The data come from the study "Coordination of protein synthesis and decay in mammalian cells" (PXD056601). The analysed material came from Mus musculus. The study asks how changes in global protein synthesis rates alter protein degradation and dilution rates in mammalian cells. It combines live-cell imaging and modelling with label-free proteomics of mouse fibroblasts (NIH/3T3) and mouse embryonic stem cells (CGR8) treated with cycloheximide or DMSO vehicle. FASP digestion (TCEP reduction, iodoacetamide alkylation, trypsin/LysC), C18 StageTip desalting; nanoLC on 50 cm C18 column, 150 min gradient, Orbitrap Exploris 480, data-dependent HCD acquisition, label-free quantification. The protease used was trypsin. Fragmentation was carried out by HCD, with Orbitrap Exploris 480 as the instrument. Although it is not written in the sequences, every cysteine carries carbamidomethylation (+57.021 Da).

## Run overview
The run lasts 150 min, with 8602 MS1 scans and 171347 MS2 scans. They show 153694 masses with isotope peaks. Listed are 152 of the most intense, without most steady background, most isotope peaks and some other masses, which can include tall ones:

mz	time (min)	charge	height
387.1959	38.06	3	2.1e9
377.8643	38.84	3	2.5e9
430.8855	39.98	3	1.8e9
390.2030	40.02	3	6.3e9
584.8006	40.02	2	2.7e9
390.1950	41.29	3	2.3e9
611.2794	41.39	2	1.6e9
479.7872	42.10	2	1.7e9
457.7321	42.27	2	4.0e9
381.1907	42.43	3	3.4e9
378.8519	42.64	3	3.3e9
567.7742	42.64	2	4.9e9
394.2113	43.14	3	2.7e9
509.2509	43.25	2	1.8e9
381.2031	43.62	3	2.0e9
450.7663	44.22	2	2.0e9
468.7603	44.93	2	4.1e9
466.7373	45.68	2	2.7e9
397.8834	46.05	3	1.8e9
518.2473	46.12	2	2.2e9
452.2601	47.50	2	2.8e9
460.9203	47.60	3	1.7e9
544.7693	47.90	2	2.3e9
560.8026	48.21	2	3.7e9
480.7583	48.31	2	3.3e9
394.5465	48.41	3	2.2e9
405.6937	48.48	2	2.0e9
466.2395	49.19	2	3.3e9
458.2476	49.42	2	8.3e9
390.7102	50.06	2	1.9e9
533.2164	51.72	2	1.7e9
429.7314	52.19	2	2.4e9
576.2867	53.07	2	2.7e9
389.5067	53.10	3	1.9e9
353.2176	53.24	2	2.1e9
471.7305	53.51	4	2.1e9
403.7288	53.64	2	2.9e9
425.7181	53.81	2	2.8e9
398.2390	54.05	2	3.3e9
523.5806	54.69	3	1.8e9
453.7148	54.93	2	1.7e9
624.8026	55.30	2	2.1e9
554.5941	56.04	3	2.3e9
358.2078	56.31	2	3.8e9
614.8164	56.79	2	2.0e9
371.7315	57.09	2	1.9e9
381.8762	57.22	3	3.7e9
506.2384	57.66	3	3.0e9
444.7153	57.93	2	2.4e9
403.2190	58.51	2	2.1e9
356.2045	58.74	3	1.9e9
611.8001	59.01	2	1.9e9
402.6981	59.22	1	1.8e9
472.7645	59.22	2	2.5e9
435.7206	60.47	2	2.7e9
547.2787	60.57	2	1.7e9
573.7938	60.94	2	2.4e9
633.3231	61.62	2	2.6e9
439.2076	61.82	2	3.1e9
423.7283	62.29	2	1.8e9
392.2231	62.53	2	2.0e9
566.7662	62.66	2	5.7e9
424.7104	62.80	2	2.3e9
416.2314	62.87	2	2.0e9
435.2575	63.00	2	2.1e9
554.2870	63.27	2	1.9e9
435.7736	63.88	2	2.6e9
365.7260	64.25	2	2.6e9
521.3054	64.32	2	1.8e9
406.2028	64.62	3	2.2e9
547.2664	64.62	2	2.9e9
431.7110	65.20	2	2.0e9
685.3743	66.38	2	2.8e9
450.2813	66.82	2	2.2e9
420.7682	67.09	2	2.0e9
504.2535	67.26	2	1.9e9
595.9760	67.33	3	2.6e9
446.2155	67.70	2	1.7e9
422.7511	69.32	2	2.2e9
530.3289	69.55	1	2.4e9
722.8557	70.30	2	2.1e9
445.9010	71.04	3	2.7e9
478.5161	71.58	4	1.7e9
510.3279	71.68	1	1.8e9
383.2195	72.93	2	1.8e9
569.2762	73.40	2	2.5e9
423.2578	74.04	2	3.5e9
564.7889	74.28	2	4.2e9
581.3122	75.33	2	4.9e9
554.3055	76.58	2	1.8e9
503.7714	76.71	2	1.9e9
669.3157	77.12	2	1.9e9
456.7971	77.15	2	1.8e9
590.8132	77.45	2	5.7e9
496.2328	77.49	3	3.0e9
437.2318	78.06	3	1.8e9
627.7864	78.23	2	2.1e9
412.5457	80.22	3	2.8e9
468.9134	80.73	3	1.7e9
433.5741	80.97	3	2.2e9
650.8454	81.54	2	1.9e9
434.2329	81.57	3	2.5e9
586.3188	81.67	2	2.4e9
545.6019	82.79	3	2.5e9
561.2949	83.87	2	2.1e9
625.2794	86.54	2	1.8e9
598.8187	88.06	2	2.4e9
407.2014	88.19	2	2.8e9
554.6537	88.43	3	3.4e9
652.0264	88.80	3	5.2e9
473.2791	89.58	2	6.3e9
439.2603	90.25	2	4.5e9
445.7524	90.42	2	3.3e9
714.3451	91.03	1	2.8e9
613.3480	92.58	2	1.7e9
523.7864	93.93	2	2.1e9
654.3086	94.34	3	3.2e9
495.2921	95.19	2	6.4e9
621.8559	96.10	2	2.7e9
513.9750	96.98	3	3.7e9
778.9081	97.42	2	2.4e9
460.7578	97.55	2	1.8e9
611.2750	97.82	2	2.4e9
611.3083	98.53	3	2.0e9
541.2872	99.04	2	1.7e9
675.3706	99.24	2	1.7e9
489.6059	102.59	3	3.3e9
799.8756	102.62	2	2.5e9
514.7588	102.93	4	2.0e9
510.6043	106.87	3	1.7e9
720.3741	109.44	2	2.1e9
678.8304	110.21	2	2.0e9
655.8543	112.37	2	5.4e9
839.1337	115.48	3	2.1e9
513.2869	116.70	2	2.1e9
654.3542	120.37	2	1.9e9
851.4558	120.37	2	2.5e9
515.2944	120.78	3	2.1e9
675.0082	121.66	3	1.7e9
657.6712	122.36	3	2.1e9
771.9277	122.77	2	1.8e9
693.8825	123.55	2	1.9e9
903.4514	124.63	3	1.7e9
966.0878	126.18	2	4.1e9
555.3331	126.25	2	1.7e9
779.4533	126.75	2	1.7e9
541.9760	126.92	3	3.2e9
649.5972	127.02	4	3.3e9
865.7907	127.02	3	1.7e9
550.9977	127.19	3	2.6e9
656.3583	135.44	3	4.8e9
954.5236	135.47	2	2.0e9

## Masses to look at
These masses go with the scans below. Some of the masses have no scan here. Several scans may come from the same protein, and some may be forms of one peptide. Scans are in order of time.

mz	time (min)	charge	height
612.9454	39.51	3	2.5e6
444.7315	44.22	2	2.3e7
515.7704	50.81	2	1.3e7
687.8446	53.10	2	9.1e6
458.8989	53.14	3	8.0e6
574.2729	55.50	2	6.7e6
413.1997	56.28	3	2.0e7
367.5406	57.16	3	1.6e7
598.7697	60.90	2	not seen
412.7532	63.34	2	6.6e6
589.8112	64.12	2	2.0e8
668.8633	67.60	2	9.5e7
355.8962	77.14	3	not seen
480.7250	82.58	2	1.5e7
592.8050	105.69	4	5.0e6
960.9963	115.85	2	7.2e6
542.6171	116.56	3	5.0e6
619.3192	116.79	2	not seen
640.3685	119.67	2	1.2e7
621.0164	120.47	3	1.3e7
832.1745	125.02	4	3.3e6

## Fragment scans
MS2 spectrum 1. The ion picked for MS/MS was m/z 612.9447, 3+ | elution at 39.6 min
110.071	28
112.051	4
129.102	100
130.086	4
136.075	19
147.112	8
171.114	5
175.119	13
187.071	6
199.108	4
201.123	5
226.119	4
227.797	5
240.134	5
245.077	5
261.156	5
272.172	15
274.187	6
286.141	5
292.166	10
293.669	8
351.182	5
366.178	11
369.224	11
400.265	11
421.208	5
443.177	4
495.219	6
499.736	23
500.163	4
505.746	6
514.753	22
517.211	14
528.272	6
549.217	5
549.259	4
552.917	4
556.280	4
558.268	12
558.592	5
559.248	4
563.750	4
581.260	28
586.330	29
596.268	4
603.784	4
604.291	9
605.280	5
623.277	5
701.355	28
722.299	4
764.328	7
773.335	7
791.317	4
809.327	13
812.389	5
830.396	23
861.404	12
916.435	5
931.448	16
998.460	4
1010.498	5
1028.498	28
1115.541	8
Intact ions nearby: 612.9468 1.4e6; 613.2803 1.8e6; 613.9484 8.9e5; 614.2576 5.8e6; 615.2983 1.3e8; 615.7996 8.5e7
Explained peaks: 136.075 Imm-Y | 171.114 int. PT-CO | 175.119 y1 | 187.071 int. DA | 199.108 int. PT | 245.077 int. ED | 272.172 y2 | 286.141 int. SPT | 292.166 b2 | 293.669 y5(2+) | 351.182 y6(2+) | 400.265 y3 | 421.208 b3 | 443.177 int. PTED | 495.219 b9-H2O(2+) | 505.746 y9-H2O(2+) | 514.753 y9(2+) | 549.259 y10-H2O(2+) | 558.268 y10(2+) | 558.592 y15(3+) | 586.330 y5 | 701.355 y6 | 722.299 b6 | 764.328 y14-H2O(2+) | 773.335 y14(2+) | 791.317 b7-H2O | 809.327 b7 | 812.389 y7-H2O | 830.396 y7 | 931.448 y8 | 1010.498 y9-H2O | 1028.498 y9 | 1115.541 y10
Putative peptide: YKEDADSPTEDGEKPR (prob. 98%)
Source protein: E3 ubiquitin-protein ligase MGRN1 (Mgrn1, Q9D074)

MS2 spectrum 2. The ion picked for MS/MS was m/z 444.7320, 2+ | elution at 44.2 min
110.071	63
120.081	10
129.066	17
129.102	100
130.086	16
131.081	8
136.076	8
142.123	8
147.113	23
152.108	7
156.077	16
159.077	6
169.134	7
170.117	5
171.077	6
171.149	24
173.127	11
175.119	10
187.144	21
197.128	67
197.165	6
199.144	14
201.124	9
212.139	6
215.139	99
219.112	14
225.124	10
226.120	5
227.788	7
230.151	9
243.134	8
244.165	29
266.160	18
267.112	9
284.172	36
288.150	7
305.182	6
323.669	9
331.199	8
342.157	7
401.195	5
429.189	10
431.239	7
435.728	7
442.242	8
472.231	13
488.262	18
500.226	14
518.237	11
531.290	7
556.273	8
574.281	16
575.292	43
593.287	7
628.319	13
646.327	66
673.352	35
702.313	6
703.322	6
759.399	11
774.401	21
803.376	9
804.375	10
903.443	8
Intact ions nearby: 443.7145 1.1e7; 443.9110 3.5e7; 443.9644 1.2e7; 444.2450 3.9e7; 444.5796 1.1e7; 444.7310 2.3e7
Explained peaks: 110.071 Imm-H | 120.081 Imm-F | 129.102 y1-H2O | 130.086 y1-NH3 | 147.113 y1 | 215.139 a2 | 225.124 b2-H2O | 243.134 b2 | 266.160 y2-H2O | 284.172 y2 | 288.150 y5(2+) | 323.669 y6(2+) | 342.157 int. GFH | 429.189 int. SGFH | 431.239 y3 | 435.728 precursor-H2O(2+) | 488.262 y4 | 575.292 y5 | 628.319 y6-H2O | 646.327 y6
Putative peptide: EIASGFHK (prob. 99%)
Source protein: Membrane-bound acylglycerophosphatidylinositol O-acyltransferase MBOAT7 (Mboat7, Q8CHK3)

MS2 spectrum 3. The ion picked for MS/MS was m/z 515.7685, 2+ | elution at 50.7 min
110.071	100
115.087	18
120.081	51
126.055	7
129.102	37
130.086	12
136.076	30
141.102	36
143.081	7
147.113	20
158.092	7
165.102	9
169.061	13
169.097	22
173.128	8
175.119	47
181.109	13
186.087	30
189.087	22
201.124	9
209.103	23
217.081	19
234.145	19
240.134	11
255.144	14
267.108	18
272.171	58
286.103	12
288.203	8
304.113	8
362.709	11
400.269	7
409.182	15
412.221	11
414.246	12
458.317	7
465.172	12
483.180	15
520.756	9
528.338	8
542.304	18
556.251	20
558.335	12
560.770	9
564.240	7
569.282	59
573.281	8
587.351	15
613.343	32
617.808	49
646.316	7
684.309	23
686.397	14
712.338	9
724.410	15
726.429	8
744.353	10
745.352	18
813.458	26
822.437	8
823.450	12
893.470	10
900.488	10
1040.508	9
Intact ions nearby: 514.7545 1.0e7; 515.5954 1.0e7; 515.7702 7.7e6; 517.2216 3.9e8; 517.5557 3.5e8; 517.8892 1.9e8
Explained peaks: 110.071 Imm-H | 120.081 Imm-F | 129.102 y1-H2O | 130.086 y1-NH3 | 147.113 y1 | 181.109 a2 | 209.103 b2 | 234.145 y2 | 409.182 b4 | 556.251 b5 | 684.309 b6 | 822.437 y7 | 893.470 y8
Putative peptide: HAEAFQISK (prob. 99%)
Source protein: Maestro heat-like repeat-containing protein family member 1 (Mroh1, E0CZ22)
Likely co-fragmented peptide: SESLAQAAPR (2+, m/z 515.27): 175.119 y1 | 217.081 b2 | 272.171 y2 | 304.113 b3 | 414.246 y4 | 542.304 y5 | 613.343 y6 | 726.429 y7 | 813.458 y8

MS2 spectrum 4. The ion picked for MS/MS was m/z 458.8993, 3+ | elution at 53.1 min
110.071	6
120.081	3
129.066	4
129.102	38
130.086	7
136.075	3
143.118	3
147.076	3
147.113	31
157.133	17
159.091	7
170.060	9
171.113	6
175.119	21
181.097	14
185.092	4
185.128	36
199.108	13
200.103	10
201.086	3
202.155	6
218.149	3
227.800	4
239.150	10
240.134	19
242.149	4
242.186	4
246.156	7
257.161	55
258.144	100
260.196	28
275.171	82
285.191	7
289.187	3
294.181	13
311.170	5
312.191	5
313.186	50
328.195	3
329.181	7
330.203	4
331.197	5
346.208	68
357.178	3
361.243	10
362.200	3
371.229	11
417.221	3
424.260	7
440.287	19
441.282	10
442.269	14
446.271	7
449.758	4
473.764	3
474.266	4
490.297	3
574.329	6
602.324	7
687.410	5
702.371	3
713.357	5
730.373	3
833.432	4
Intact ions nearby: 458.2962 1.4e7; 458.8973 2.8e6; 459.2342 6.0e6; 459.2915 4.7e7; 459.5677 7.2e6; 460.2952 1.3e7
Explained peaks: 129.102 y1-H2O | 130.086 y1-NH3 | 147.113 y1 | 257.161 y2-H2O | 258.144 y2-NH3 | 275.171 y2 | 362.200 y3 | 417.221 y7(2+) | 473.764 y8(2+) | 490.297 y4 | 833.432 y7
Putative peptide: NNEALDDLKSQK (prob. 99%)
Source protein: Endoplasmic reticulum junction formation protein lunapark (Lnpk, Q7TQ95)

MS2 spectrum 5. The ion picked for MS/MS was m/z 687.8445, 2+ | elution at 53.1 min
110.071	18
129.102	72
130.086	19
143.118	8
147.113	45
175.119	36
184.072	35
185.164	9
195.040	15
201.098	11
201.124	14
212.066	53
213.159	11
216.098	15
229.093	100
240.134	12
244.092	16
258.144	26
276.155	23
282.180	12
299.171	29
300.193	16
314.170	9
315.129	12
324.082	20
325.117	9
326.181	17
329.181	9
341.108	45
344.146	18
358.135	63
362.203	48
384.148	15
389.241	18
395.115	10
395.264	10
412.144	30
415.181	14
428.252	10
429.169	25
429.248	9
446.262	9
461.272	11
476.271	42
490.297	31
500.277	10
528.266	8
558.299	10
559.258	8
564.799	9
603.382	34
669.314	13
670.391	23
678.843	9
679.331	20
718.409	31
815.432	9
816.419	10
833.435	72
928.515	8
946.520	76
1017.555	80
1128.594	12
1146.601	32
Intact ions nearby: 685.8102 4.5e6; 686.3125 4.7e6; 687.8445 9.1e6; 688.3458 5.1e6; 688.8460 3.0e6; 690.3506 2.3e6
The same neutral mass as scan 4, at another charge and at about the same time. Recurring here: scan 4's y1, y3, y4 and y7.
Explained peaks: 129.102 y1-H2O | 130.086 y1-NH3 | 147.113 y1 | 201.098 a2 | 212.066 b2-NH3 | 216.098 int. SQ | 229.093 b2 | 244.092 int. NE | 258.144 y2-NH3 | 314.170 int. EAL | 315.129 int. NEA | 341.108 b3-NH3 | 344.146 int. LDD | 358.135 b3 | 362.203 y3 | 412.144 b4-NH3 | 415.181 int. ALDD | 429.169 b4 | 490.297 y4 | 500.277 y9-H2O(2+) | 564.799 y10-H2O(2+) | 603.382 y5 | 678.843 precursor-H2O(2+) | 679.331 precursor-NH3(2+) | 718.409 y6 | 815.432 y7-H2O | 833.435 y7 | 928.515 y8-H2O | 946.520 y8 | 1017.555 y9 | 1128.594 y10-H2O | 1146.601 y10
Putative peptide: NNEALDDLKSQK (prob. 99%)
Source protein: Endoplasmic reticulum junction formation protein lunapark (Lnpk, Q7TQ95)

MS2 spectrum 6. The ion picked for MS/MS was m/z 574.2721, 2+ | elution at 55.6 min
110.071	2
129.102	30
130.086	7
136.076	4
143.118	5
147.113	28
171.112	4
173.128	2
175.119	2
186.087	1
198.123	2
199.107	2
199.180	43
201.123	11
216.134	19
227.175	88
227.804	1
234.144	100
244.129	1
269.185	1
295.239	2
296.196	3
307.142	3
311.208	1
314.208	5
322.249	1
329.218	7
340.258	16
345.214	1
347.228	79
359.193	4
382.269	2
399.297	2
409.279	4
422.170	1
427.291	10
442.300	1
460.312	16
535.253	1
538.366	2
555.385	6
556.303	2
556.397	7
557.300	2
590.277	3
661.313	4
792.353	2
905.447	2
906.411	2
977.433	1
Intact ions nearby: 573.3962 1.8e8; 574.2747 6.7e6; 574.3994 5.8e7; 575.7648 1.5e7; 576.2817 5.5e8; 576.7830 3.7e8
Explained peaks: 129.102 y1-H2O | 130.086 y1-NH3 | 143.118 a2 | 147.113 y1 | 171.112 b2 | 244.129 y2-H2O | 359.193 y3 | 590.277 y6 | 661.313 y7 | 792.353 y8 | 977.433 y10
Putative peptide: GLANMASGSPDK (prob. 90%)
Source protein: Maestro heat-like repeat-containing protein family member 1 (Mroh1, E0CZ22)

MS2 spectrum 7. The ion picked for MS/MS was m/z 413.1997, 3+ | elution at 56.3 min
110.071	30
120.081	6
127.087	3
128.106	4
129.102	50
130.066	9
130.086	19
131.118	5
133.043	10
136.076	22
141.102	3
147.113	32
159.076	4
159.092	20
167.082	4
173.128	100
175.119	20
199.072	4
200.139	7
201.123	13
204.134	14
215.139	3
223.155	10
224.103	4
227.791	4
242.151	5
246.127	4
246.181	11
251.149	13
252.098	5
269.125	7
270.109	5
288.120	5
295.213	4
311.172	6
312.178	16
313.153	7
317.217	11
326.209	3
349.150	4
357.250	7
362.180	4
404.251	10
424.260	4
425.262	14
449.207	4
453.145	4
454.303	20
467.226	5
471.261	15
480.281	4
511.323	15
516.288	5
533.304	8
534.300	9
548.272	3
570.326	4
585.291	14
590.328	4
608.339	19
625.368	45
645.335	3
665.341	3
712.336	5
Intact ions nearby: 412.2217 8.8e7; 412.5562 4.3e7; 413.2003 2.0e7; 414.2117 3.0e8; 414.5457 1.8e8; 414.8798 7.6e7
Explained peaks: 110.071 Imm-H | 133.043 Imm-C(cam) | 159.092 Imm-W | 175.119 y1 | 223.155 a2 | 251.149 b2 | 312.178 y2 | 362.180 b3-H2O | 425.262 y3 | 467.226 b4 | 585.291 y4
Putative peptide: HLESWCIHR (prob. 99%)
Source protein: NADH dehydrogenase [ubiquinone] 1 beta subcomplex subunit 9 (Ndufb9, Q9CQJ8)
Likely co-fragmented peptide: SLNGPPLK (2+, m/z 413.24): 147.113 y1 | 201.123 b2 | 357.250 y3 | 454.303 y4 | 511.323 y5 | 625.368 y6

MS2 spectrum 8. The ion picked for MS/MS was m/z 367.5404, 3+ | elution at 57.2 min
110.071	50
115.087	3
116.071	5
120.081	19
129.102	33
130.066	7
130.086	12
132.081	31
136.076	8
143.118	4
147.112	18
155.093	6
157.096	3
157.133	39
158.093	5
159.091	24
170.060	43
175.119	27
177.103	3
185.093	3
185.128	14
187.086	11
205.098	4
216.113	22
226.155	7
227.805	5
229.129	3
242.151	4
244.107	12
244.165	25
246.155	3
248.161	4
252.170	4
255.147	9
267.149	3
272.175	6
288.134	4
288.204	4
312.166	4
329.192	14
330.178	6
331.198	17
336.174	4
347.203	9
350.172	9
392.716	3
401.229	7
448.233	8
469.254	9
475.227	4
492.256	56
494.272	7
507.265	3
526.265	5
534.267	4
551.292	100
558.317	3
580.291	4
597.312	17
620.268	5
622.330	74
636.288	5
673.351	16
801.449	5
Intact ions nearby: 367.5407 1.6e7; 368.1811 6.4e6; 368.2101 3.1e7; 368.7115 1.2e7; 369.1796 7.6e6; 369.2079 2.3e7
Explained peaks: 129.102 y1-H2O | 130.086 y1-NH3 | 147.112 y1 | 157.096 y3-H2O(2+) | 159.091 Imm-W | 226.155 y2-H2O | 244.165 y2 | 272.175 a2 | 331.198 y3 | 392.716 y7-NH3(2+) | 401.229 y7(2+) | 526.265 b4-NH3 | 673.351 y6 | 801.449 y7
Putative peptide: WIKDNISPK (prob. 99%)
Source protein: Eukaryotic translation initiation factor 4 gamma 2 (Eif4g2, Q62448)

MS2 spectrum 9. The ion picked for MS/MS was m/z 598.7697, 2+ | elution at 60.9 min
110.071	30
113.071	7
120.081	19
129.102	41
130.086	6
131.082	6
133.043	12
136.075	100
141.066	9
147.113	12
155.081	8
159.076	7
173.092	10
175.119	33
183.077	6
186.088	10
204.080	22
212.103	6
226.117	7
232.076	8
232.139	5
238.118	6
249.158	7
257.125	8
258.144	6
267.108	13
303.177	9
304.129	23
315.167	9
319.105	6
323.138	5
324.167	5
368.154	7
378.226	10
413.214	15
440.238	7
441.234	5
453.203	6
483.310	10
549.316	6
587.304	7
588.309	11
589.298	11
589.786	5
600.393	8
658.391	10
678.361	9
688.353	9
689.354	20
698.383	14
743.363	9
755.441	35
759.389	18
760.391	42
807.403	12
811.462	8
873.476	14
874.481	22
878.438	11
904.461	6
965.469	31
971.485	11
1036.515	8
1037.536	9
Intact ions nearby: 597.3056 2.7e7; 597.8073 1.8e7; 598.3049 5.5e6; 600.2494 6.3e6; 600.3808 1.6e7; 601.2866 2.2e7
Explained peaks: 120.081 Imm-F | 133.043 a1 | 175.119 y1 | 204.080 a2 | 232.076 b2 | 303.177 y2 | 319.105 b3 | 549.316 y4 | 678.361 y5 | 807.403 y6 | 878.438 y7 | 965.469 y8 | 1036.515 y9
Putative peptide: CASAEEFVQR (prob. 99%)
Source protein: Pre-mRNA-splicing factor ATP-dependent RNA helicase DHX16 (Dhx16, Q921Y1)
Likely co-fragmented peptide: GTYLATFHQR (2+, m/z 597.30): 159.076 b2 | 440.238 y3 | 587.304 y4 | 688.353 y5 | 759.389 y6

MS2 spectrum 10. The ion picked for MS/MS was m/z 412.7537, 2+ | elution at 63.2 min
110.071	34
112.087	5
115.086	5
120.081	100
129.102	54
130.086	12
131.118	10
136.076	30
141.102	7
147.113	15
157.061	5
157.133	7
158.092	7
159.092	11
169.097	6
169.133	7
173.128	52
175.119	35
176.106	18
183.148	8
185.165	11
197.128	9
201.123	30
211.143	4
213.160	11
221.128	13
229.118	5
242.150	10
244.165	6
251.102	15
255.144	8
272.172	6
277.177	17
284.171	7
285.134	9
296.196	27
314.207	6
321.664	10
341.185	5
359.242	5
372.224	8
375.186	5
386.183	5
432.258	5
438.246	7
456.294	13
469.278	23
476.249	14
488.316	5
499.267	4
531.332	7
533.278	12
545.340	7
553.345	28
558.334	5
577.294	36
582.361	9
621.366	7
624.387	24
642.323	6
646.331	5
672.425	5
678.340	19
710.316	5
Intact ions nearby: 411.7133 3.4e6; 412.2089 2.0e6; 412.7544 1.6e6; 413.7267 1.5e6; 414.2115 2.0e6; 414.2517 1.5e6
Explained peaks: 112.087 Imm-R-NH3 | 158.092 y1-NH3 | 173.128 a2 | 175.119 y1 | 201.123 b2 | 244.165 a3 | 255.144 y2-NH3 | 272.172 y2 | 277.177 y5(2+) | 456.294 y4 | 624.387 y6
Putative peptide: TVAPALPR (prob. 99%)
Source protein: Endoplasmic reticulum junction formation protein lunapark (Lnpk, Q7TQ95)

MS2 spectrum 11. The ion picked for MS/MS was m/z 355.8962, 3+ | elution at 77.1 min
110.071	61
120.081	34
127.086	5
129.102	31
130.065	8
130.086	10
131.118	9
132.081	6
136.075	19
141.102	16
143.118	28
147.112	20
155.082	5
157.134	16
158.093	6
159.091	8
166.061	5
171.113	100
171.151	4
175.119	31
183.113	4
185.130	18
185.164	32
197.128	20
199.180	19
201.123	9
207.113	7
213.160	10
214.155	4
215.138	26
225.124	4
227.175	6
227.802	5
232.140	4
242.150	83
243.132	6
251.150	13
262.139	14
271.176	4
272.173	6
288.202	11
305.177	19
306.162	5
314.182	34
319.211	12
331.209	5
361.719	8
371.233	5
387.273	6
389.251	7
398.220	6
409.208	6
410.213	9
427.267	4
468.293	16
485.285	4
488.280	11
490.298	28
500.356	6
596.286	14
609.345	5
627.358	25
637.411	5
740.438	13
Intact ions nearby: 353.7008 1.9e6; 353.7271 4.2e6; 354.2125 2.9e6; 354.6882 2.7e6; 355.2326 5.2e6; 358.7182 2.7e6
Explained peaks: 110.071 Imm-H | 158.093 y1-NH3 | 175.119 y1 | 185.164 a2 | 213.160 b2 | 271.176 y2-NH3 | 288.202 y2 | 305.177 y5-H2O(2+) | 314.182 y5(2+) | 361.719 y6-H2O(2+) | 389.251 y3 | 427.267 y7(2+) | 490.298 y4 | 609.345 y5-H2O | 627.358 y5 | 740.438 y6
Putative peptide: LVLLHTTIR (prob. 99%)
Source protein: Maestro heat-like repeat-containing protein family member 1 (Mroh1, E0CZ22)

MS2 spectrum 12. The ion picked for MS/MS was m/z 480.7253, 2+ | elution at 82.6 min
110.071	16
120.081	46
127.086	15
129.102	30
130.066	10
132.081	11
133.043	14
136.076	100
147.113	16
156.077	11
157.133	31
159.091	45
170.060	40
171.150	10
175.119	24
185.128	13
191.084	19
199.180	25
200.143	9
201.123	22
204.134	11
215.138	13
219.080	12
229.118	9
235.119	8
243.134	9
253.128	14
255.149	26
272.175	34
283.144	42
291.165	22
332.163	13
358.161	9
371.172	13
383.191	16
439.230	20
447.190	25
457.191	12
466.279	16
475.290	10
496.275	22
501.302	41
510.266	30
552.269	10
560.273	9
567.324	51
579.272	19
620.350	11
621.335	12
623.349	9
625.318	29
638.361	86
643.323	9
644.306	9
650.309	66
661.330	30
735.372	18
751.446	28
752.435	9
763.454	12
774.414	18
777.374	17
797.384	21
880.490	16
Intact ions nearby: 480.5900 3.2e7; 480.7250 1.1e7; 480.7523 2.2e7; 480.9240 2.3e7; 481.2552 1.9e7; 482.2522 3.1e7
Explained peaks: 120.081 Imm-F | 133.043 Imm-C(cam) | 136.076 Imm-Y | 175.119 y1 | 283.144 a2 | 579.272 y4 | 650.309 y5 | 797.384 y6
Putative peptide: YFACLMR (prob. 75%)
Source protein: NADH dehydrogenase [ubiquinone] 1 beta subcomplex subunit 9 (Ndufb9, Q9CQJ8), if the peptide is right
Likely co-fragmented peptide: M(ox)ALDIEIATYRK (3+, m/z 480.59): 147.113 y1 | 219.080 b2 | 332.163 b3 | 447.190 b4 | 466.279 y3 | 560.273 b5 | 567.324 y4 | 638.361 y5 | 751.446 y6 | 880.490 y7

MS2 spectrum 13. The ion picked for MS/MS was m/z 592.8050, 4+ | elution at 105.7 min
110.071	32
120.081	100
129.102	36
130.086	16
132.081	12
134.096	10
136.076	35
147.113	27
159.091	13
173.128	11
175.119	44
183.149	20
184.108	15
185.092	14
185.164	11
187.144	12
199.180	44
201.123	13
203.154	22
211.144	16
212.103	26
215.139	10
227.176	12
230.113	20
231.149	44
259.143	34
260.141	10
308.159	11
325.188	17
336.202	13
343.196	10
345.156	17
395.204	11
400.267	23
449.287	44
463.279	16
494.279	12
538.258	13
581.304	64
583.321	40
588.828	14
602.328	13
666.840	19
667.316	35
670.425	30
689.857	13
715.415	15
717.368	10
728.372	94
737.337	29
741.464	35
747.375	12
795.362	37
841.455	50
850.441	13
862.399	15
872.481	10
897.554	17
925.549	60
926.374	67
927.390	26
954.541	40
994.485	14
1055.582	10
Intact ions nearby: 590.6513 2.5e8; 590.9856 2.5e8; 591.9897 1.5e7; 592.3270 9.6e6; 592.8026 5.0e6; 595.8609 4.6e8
Explained peaks: 110.071 Imm-H | 120.081 Imm-F | 175.119 y1 | 336.202 b3 | 449.287 b4 | 588.828 y10(2+) | 689.857 y12(2+) | 747.375 y13(2+) | 862.399 y15(2+)
Putative peptide: HVVLPVDDDSDLNVVASFDRR (prob. 90%)
Source protein: Retinoblastoma-binding protein 5 (Rbbp5, Q8BX09)
Likely co-fragmented peptide: SLYKNVMLETFSNLFSVGYR (4+, m/z 592.81): 201.123 b2 | 395.204 y3 | 581.304 y5 | 728.372 y6 | 841.455 y7

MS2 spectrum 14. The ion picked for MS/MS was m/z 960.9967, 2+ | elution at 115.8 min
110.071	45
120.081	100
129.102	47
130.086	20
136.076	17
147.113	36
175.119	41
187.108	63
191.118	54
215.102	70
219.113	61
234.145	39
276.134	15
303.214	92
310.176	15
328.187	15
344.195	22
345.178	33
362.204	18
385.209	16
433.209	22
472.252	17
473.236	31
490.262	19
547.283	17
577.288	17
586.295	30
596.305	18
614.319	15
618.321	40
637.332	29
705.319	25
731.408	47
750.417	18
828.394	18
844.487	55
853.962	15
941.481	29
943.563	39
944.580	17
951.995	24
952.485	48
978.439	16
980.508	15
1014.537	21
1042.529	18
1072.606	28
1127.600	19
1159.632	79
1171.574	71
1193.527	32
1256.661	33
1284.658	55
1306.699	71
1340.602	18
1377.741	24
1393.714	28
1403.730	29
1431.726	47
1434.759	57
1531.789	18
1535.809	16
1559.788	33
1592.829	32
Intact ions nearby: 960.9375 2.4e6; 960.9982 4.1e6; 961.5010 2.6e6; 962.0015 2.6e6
Explained peaks: 120.081 Imm-F | 129.102 y1-H2O | 130.086 y1-NH3 | 147.113 y1 | 234.145 y2 | 344.195 y3-H2O | 345.178 y3-NH3 | 362.204 y3 | 472.252 y4-H2O | 473.236 y4-NH3 | 490.262 y4 | 577.288 b9-H2O(2+) | 586.295 b9(2+) | 637.332 y5 | 750.417 y6 | 828.394 b6 | 941.481 b7 | 951.995 precursor-H2O(2+) | 952.485 precursor-NH3(2+) | 980.508 y8 | 1014.537 a8 | 1042.529 b8 | 1171.574 b9 | 1256.661 a10 | 1284.658 b10 | 1403.730 a11 | 1431.726 b11 | 1531.789 a12 | 1559.788 b12
Putative peptide: LQDREWLTELFQQSK (prob. 99%)
Source protein: Eukaryotic translation initiation factor 4 gamma 2 (Eif4g2, Q62448)
Likely co-fragmented peptide: AFVDFFSQCLHEEYK (2+, m/z 960.43): 219.113 b2 | 310.176 y2 | 433.209 b4 | 705.319 y5 | 978.439 y7 | 1193.527 y9 | 1340.602 y10

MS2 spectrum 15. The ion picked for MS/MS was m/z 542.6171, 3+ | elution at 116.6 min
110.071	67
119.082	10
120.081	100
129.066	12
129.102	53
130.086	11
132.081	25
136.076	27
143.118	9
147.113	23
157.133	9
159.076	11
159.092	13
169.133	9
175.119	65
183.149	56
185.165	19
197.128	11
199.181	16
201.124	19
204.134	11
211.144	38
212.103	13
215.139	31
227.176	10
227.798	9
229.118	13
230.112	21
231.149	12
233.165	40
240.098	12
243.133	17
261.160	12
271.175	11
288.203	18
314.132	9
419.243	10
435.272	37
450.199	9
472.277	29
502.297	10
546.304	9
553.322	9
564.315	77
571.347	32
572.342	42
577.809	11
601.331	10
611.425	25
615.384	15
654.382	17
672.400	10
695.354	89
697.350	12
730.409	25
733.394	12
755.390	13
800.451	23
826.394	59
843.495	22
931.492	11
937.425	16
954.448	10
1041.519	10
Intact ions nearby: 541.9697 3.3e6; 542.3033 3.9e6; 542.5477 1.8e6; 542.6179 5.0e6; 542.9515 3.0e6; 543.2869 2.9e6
Explained peaks: 120.081 Imm-F | 175.119 y1 | 201.124 int. VT | 212.103 int. TQ-H2O | 215.139 int. EL-CO | 230.112 int. TQ | 233.165 int. FI-CO | 243.133 int. EL | 261.160 int. FI | 271.175 y2-NH3 | 288.203 y2 | 435.272 y3 | 472.277 b4 | 546.304 y4-H2O | 564.315 y4 | 571.347 b5 | 654.382 b6-H2O | 672.400 b6 | 695.354 y5 | 800.451 b7 | 826.394 y6 | 931.492 b8 | 937.425 y7-NH3 | 954.448 y7
Putative peptide: KTELVTQMMEFIR (prob. 99%)
Source protein: Maestro heat-like repeat-containing protein family member 1 (Mroh1, E0CZ22)

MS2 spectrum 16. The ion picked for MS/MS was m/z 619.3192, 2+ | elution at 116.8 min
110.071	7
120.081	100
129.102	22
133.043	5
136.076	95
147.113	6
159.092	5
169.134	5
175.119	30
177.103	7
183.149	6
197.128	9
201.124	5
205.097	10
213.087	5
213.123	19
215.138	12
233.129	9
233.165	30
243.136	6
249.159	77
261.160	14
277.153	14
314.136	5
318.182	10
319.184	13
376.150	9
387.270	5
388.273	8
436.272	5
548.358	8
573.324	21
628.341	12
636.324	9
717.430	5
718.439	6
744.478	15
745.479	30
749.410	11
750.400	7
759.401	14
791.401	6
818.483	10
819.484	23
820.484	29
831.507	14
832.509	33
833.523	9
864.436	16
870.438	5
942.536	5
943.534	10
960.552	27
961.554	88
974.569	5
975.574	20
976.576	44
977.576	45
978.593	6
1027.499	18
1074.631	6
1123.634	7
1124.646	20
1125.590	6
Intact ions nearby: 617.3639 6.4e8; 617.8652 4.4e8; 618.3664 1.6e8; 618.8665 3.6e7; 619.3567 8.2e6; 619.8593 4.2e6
Explained peaks: 120.081 Imm-F | 136.076 Imm-Y | 159.092 Imm-W | 175.119 y1 | 183.149 a2 | 376.150 int. PYD | 636.324 y4 | 749.410 y5 | 864.436 y6 | 1027.499 y7
Putative peptide: LPYDLWFQR (prob. 99%)
Source protein: TBC1 domain family member 7 (Tbc1d7, Q9D0K0)
Likely co-fragmented peptide: YIESPVLFLR (2+, m/z 618.85): 277.153 b2 | 548.358 y4 | 744.478 y6 | 831.507 y7 | 960.552 y8

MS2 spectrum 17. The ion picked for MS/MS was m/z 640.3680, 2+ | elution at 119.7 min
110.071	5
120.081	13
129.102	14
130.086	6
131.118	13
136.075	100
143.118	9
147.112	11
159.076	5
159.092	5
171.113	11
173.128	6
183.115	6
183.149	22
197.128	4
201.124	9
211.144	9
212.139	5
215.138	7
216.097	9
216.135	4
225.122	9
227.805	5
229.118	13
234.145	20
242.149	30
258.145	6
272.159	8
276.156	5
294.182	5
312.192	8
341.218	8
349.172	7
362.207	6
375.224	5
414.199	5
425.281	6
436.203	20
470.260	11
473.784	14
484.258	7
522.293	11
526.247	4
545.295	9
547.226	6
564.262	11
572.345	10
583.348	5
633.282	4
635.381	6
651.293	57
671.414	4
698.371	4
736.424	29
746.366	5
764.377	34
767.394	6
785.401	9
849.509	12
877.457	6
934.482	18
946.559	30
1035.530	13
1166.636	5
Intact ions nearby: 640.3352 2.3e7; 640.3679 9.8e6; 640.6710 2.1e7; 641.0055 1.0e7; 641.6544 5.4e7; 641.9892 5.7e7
Explained peaks: 110.071 Imm-H | 129.102 y1-H2O | 130.086 y1-NH3 | 147.112 y1 | 216.135 y2-H2O | 225.122 b2-NH3 | 234.145 y2 | 242.149 b2 | 470.260 b4
Putative peptide: IQDLVLHNISK (prob. 90%)
Source protein: Cilia and flagella-associated protein 47 (Cfap47, A0A0G2JEB6)
Likely co-fragmented peptide: LQVELDSVTGLLSQSDSK (3+, m/z 640.34): 341.218 b3 | 349.172 y3 | 436.203 y4 | 564.262 y5 | 651.293 y6 | 698.371 b6 | 764.377 y7 | 785.401 b7 | 877.457 y8 | 934.482 y9 | 1035.530 y10

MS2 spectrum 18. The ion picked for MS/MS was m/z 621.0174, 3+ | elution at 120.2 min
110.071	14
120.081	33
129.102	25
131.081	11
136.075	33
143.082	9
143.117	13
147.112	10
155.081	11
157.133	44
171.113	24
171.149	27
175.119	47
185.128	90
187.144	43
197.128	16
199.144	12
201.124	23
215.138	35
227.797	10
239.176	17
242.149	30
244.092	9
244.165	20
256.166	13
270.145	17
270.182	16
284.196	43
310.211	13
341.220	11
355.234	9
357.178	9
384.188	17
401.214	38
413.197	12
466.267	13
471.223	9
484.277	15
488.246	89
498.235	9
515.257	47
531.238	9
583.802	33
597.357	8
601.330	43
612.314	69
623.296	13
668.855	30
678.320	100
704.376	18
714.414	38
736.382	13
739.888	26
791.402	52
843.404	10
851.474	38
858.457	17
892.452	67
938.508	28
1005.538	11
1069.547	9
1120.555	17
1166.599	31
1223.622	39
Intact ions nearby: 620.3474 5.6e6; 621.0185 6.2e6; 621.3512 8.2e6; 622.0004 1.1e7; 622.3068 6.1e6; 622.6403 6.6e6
Explained peaks: 110.071 Imm-H | 143.082 int. AA | 143.117 int. AV-CO | 155.081 int. GP | 157.133 a2 | 171.113 int. AV | 171.149 int. VV-CO | 175.119 y1 | 185.128 b2 | 199.144 int. VV | 242.149 int. VAA | 256.166 int. AAL | 270.182 int. AVV | 284.196 b3 | 341.220 int. AVVA | 355.234 int. VAAL | 471.223 y4-NH3 | 488.246 y4 | 583.802 y10(2+) | 601.330 y5 | 612.314 y11(2+) | 668.855 y12(2+) | 704.376 y13(2+) | 714.414 y6 | 739.888 y14(2+) | 851.474 y7 | 938.508 y8 | 1069.547 y9 | 1166.599 y10 | 1223.622 y11
Putative peptide: LAVVAALGPMSHLLPSER (prob. 98%)
Source protein: Maestro heat-like repeat-containing protein family member 1 (Mroh1, E0CZ22)
Likely co-fragmented peptide: ITISSLQDLTLYNPER (3+, m/z 621.67): 215.138 b2 | 401.214 y3 | 515.257 y4 | 678.320 y5 | 791.402 y6 | 858.457 b8 | 892.452 y7 | 1005.538 y8

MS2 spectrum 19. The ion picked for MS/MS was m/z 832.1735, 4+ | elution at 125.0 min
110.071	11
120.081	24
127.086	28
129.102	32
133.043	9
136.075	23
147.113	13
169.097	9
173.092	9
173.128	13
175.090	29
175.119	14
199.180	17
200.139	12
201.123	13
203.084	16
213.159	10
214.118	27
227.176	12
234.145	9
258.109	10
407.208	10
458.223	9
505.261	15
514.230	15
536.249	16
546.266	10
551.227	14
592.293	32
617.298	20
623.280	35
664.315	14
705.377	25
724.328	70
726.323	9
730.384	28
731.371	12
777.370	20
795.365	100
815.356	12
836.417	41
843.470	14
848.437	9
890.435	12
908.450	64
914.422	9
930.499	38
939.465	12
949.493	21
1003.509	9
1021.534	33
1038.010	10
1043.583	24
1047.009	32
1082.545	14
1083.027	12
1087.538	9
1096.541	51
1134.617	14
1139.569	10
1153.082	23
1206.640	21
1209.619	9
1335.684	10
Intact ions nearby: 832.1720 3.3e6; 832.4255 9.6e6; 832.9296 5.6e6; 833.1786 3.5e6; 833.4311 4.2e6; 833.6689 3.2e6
Explained peaks: 110.071 Imm-H | 173.092 int. TA | 173.128 int. TV-CO | 175.090 a2 | 175.119 y1 | 199.180 int. IL-CO | 201.123 int. TV | 203.084 b2 | 213.159 int. VL | 227.176 int. IL | 407.208 y3 | 514.230 b5-H2O | 536.249 y4 | 623.280 y5 | 724.328 y6 | 795.365 y7 | 890.435 y8-H2O | 908.450 y8 | 1021.534 y9 | 1047.009 b20(2+) | 1087.538 b21-H2O(2+) | 1096.541 b21(2+) | 1134.617 y10 | 1153.082 b22(2+) | 1209.619 b23(2+)
Putative peptide: AMETVLSSHIHDLDKDTAGAVILLATSEMTR (prob. 90%)
Source protein: Maestro heat-like repeat-containing protein family member 1 (Mroh1, E0CZ22)

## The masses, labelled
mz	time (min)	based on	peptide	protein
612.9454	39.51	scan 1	YKEDADSPTEDGEKPR	Mgrn1
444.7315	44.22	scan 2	EIASGFHK	Mboat7
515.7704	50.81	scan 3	HAEAFQISK	Mroh1
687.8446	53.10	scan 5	NNEALDDLKSQK	Lnpk
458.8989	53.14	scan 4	NNEALDDLKSQK	Lnpk
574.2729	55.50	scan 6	GLANMASGSPDK	Mroh1
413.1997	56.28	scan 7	HLESWCIHR	Ndufb9
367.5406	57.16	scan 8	WIKDNISPK	Eif4g2
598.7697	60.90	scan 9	CASAEEFVQR	Dhx16
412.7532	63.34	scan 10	TVAPALPR	Lnpk
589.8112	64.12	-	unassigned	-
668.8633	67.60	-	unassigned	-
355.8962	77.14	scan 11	LVLLHTTIR	Mroh1
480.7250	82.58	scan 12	YFACLMR (uncertain)	Ndufb9, if the peptide is right
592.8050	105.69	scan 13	HVVLPVDDDSDLNVVASFDRR	Rbbp5
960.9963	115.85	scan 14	LQDREWLTELFQQSK	Eif4g2
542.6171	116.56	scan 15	KTELVTQMMEFIR	Mroh1
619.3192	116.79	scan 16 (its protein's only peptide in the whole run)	LPYDLWFQR	Tbc1d7 (rests on one peptide)
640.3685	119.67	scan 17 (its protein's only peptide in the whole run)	IQDLVLHNISK	Cfap47 (rests on one peptide)
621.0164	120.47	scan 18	LAVVAALGPMSHLLPSER	Mroh1
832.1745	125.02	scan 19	AMETVLSSHIHDLDKDTAGAVILLATSEMTR	Mroh1

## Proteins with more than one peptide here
- Scans 3, 6, 11, 15, 18 and 19: 6 peptides of Maestro heat-like repeat-containing protein family member 1 (Mroh1, E0CZ22). These scans cover residues 68-98, 241-258, 277-285, 816-828, 1385-1396 and 1444-1452 of its 1640 residues.
- Scans 4, 5 and 10: 2 peptides of Endoplasmic reticulum junction formation protein lunapark (Lnpk, Q7TQ95). These scans cover residues 105-116 and 211-218 of its 425 residues.
- Scans 8 and 14: 2 peptides of Eukaryotic translation initiation factor 4 gamma 2 (Eif4g2, Q62448). These scans cover residues 683-697 and 752-760 of its 906 residues.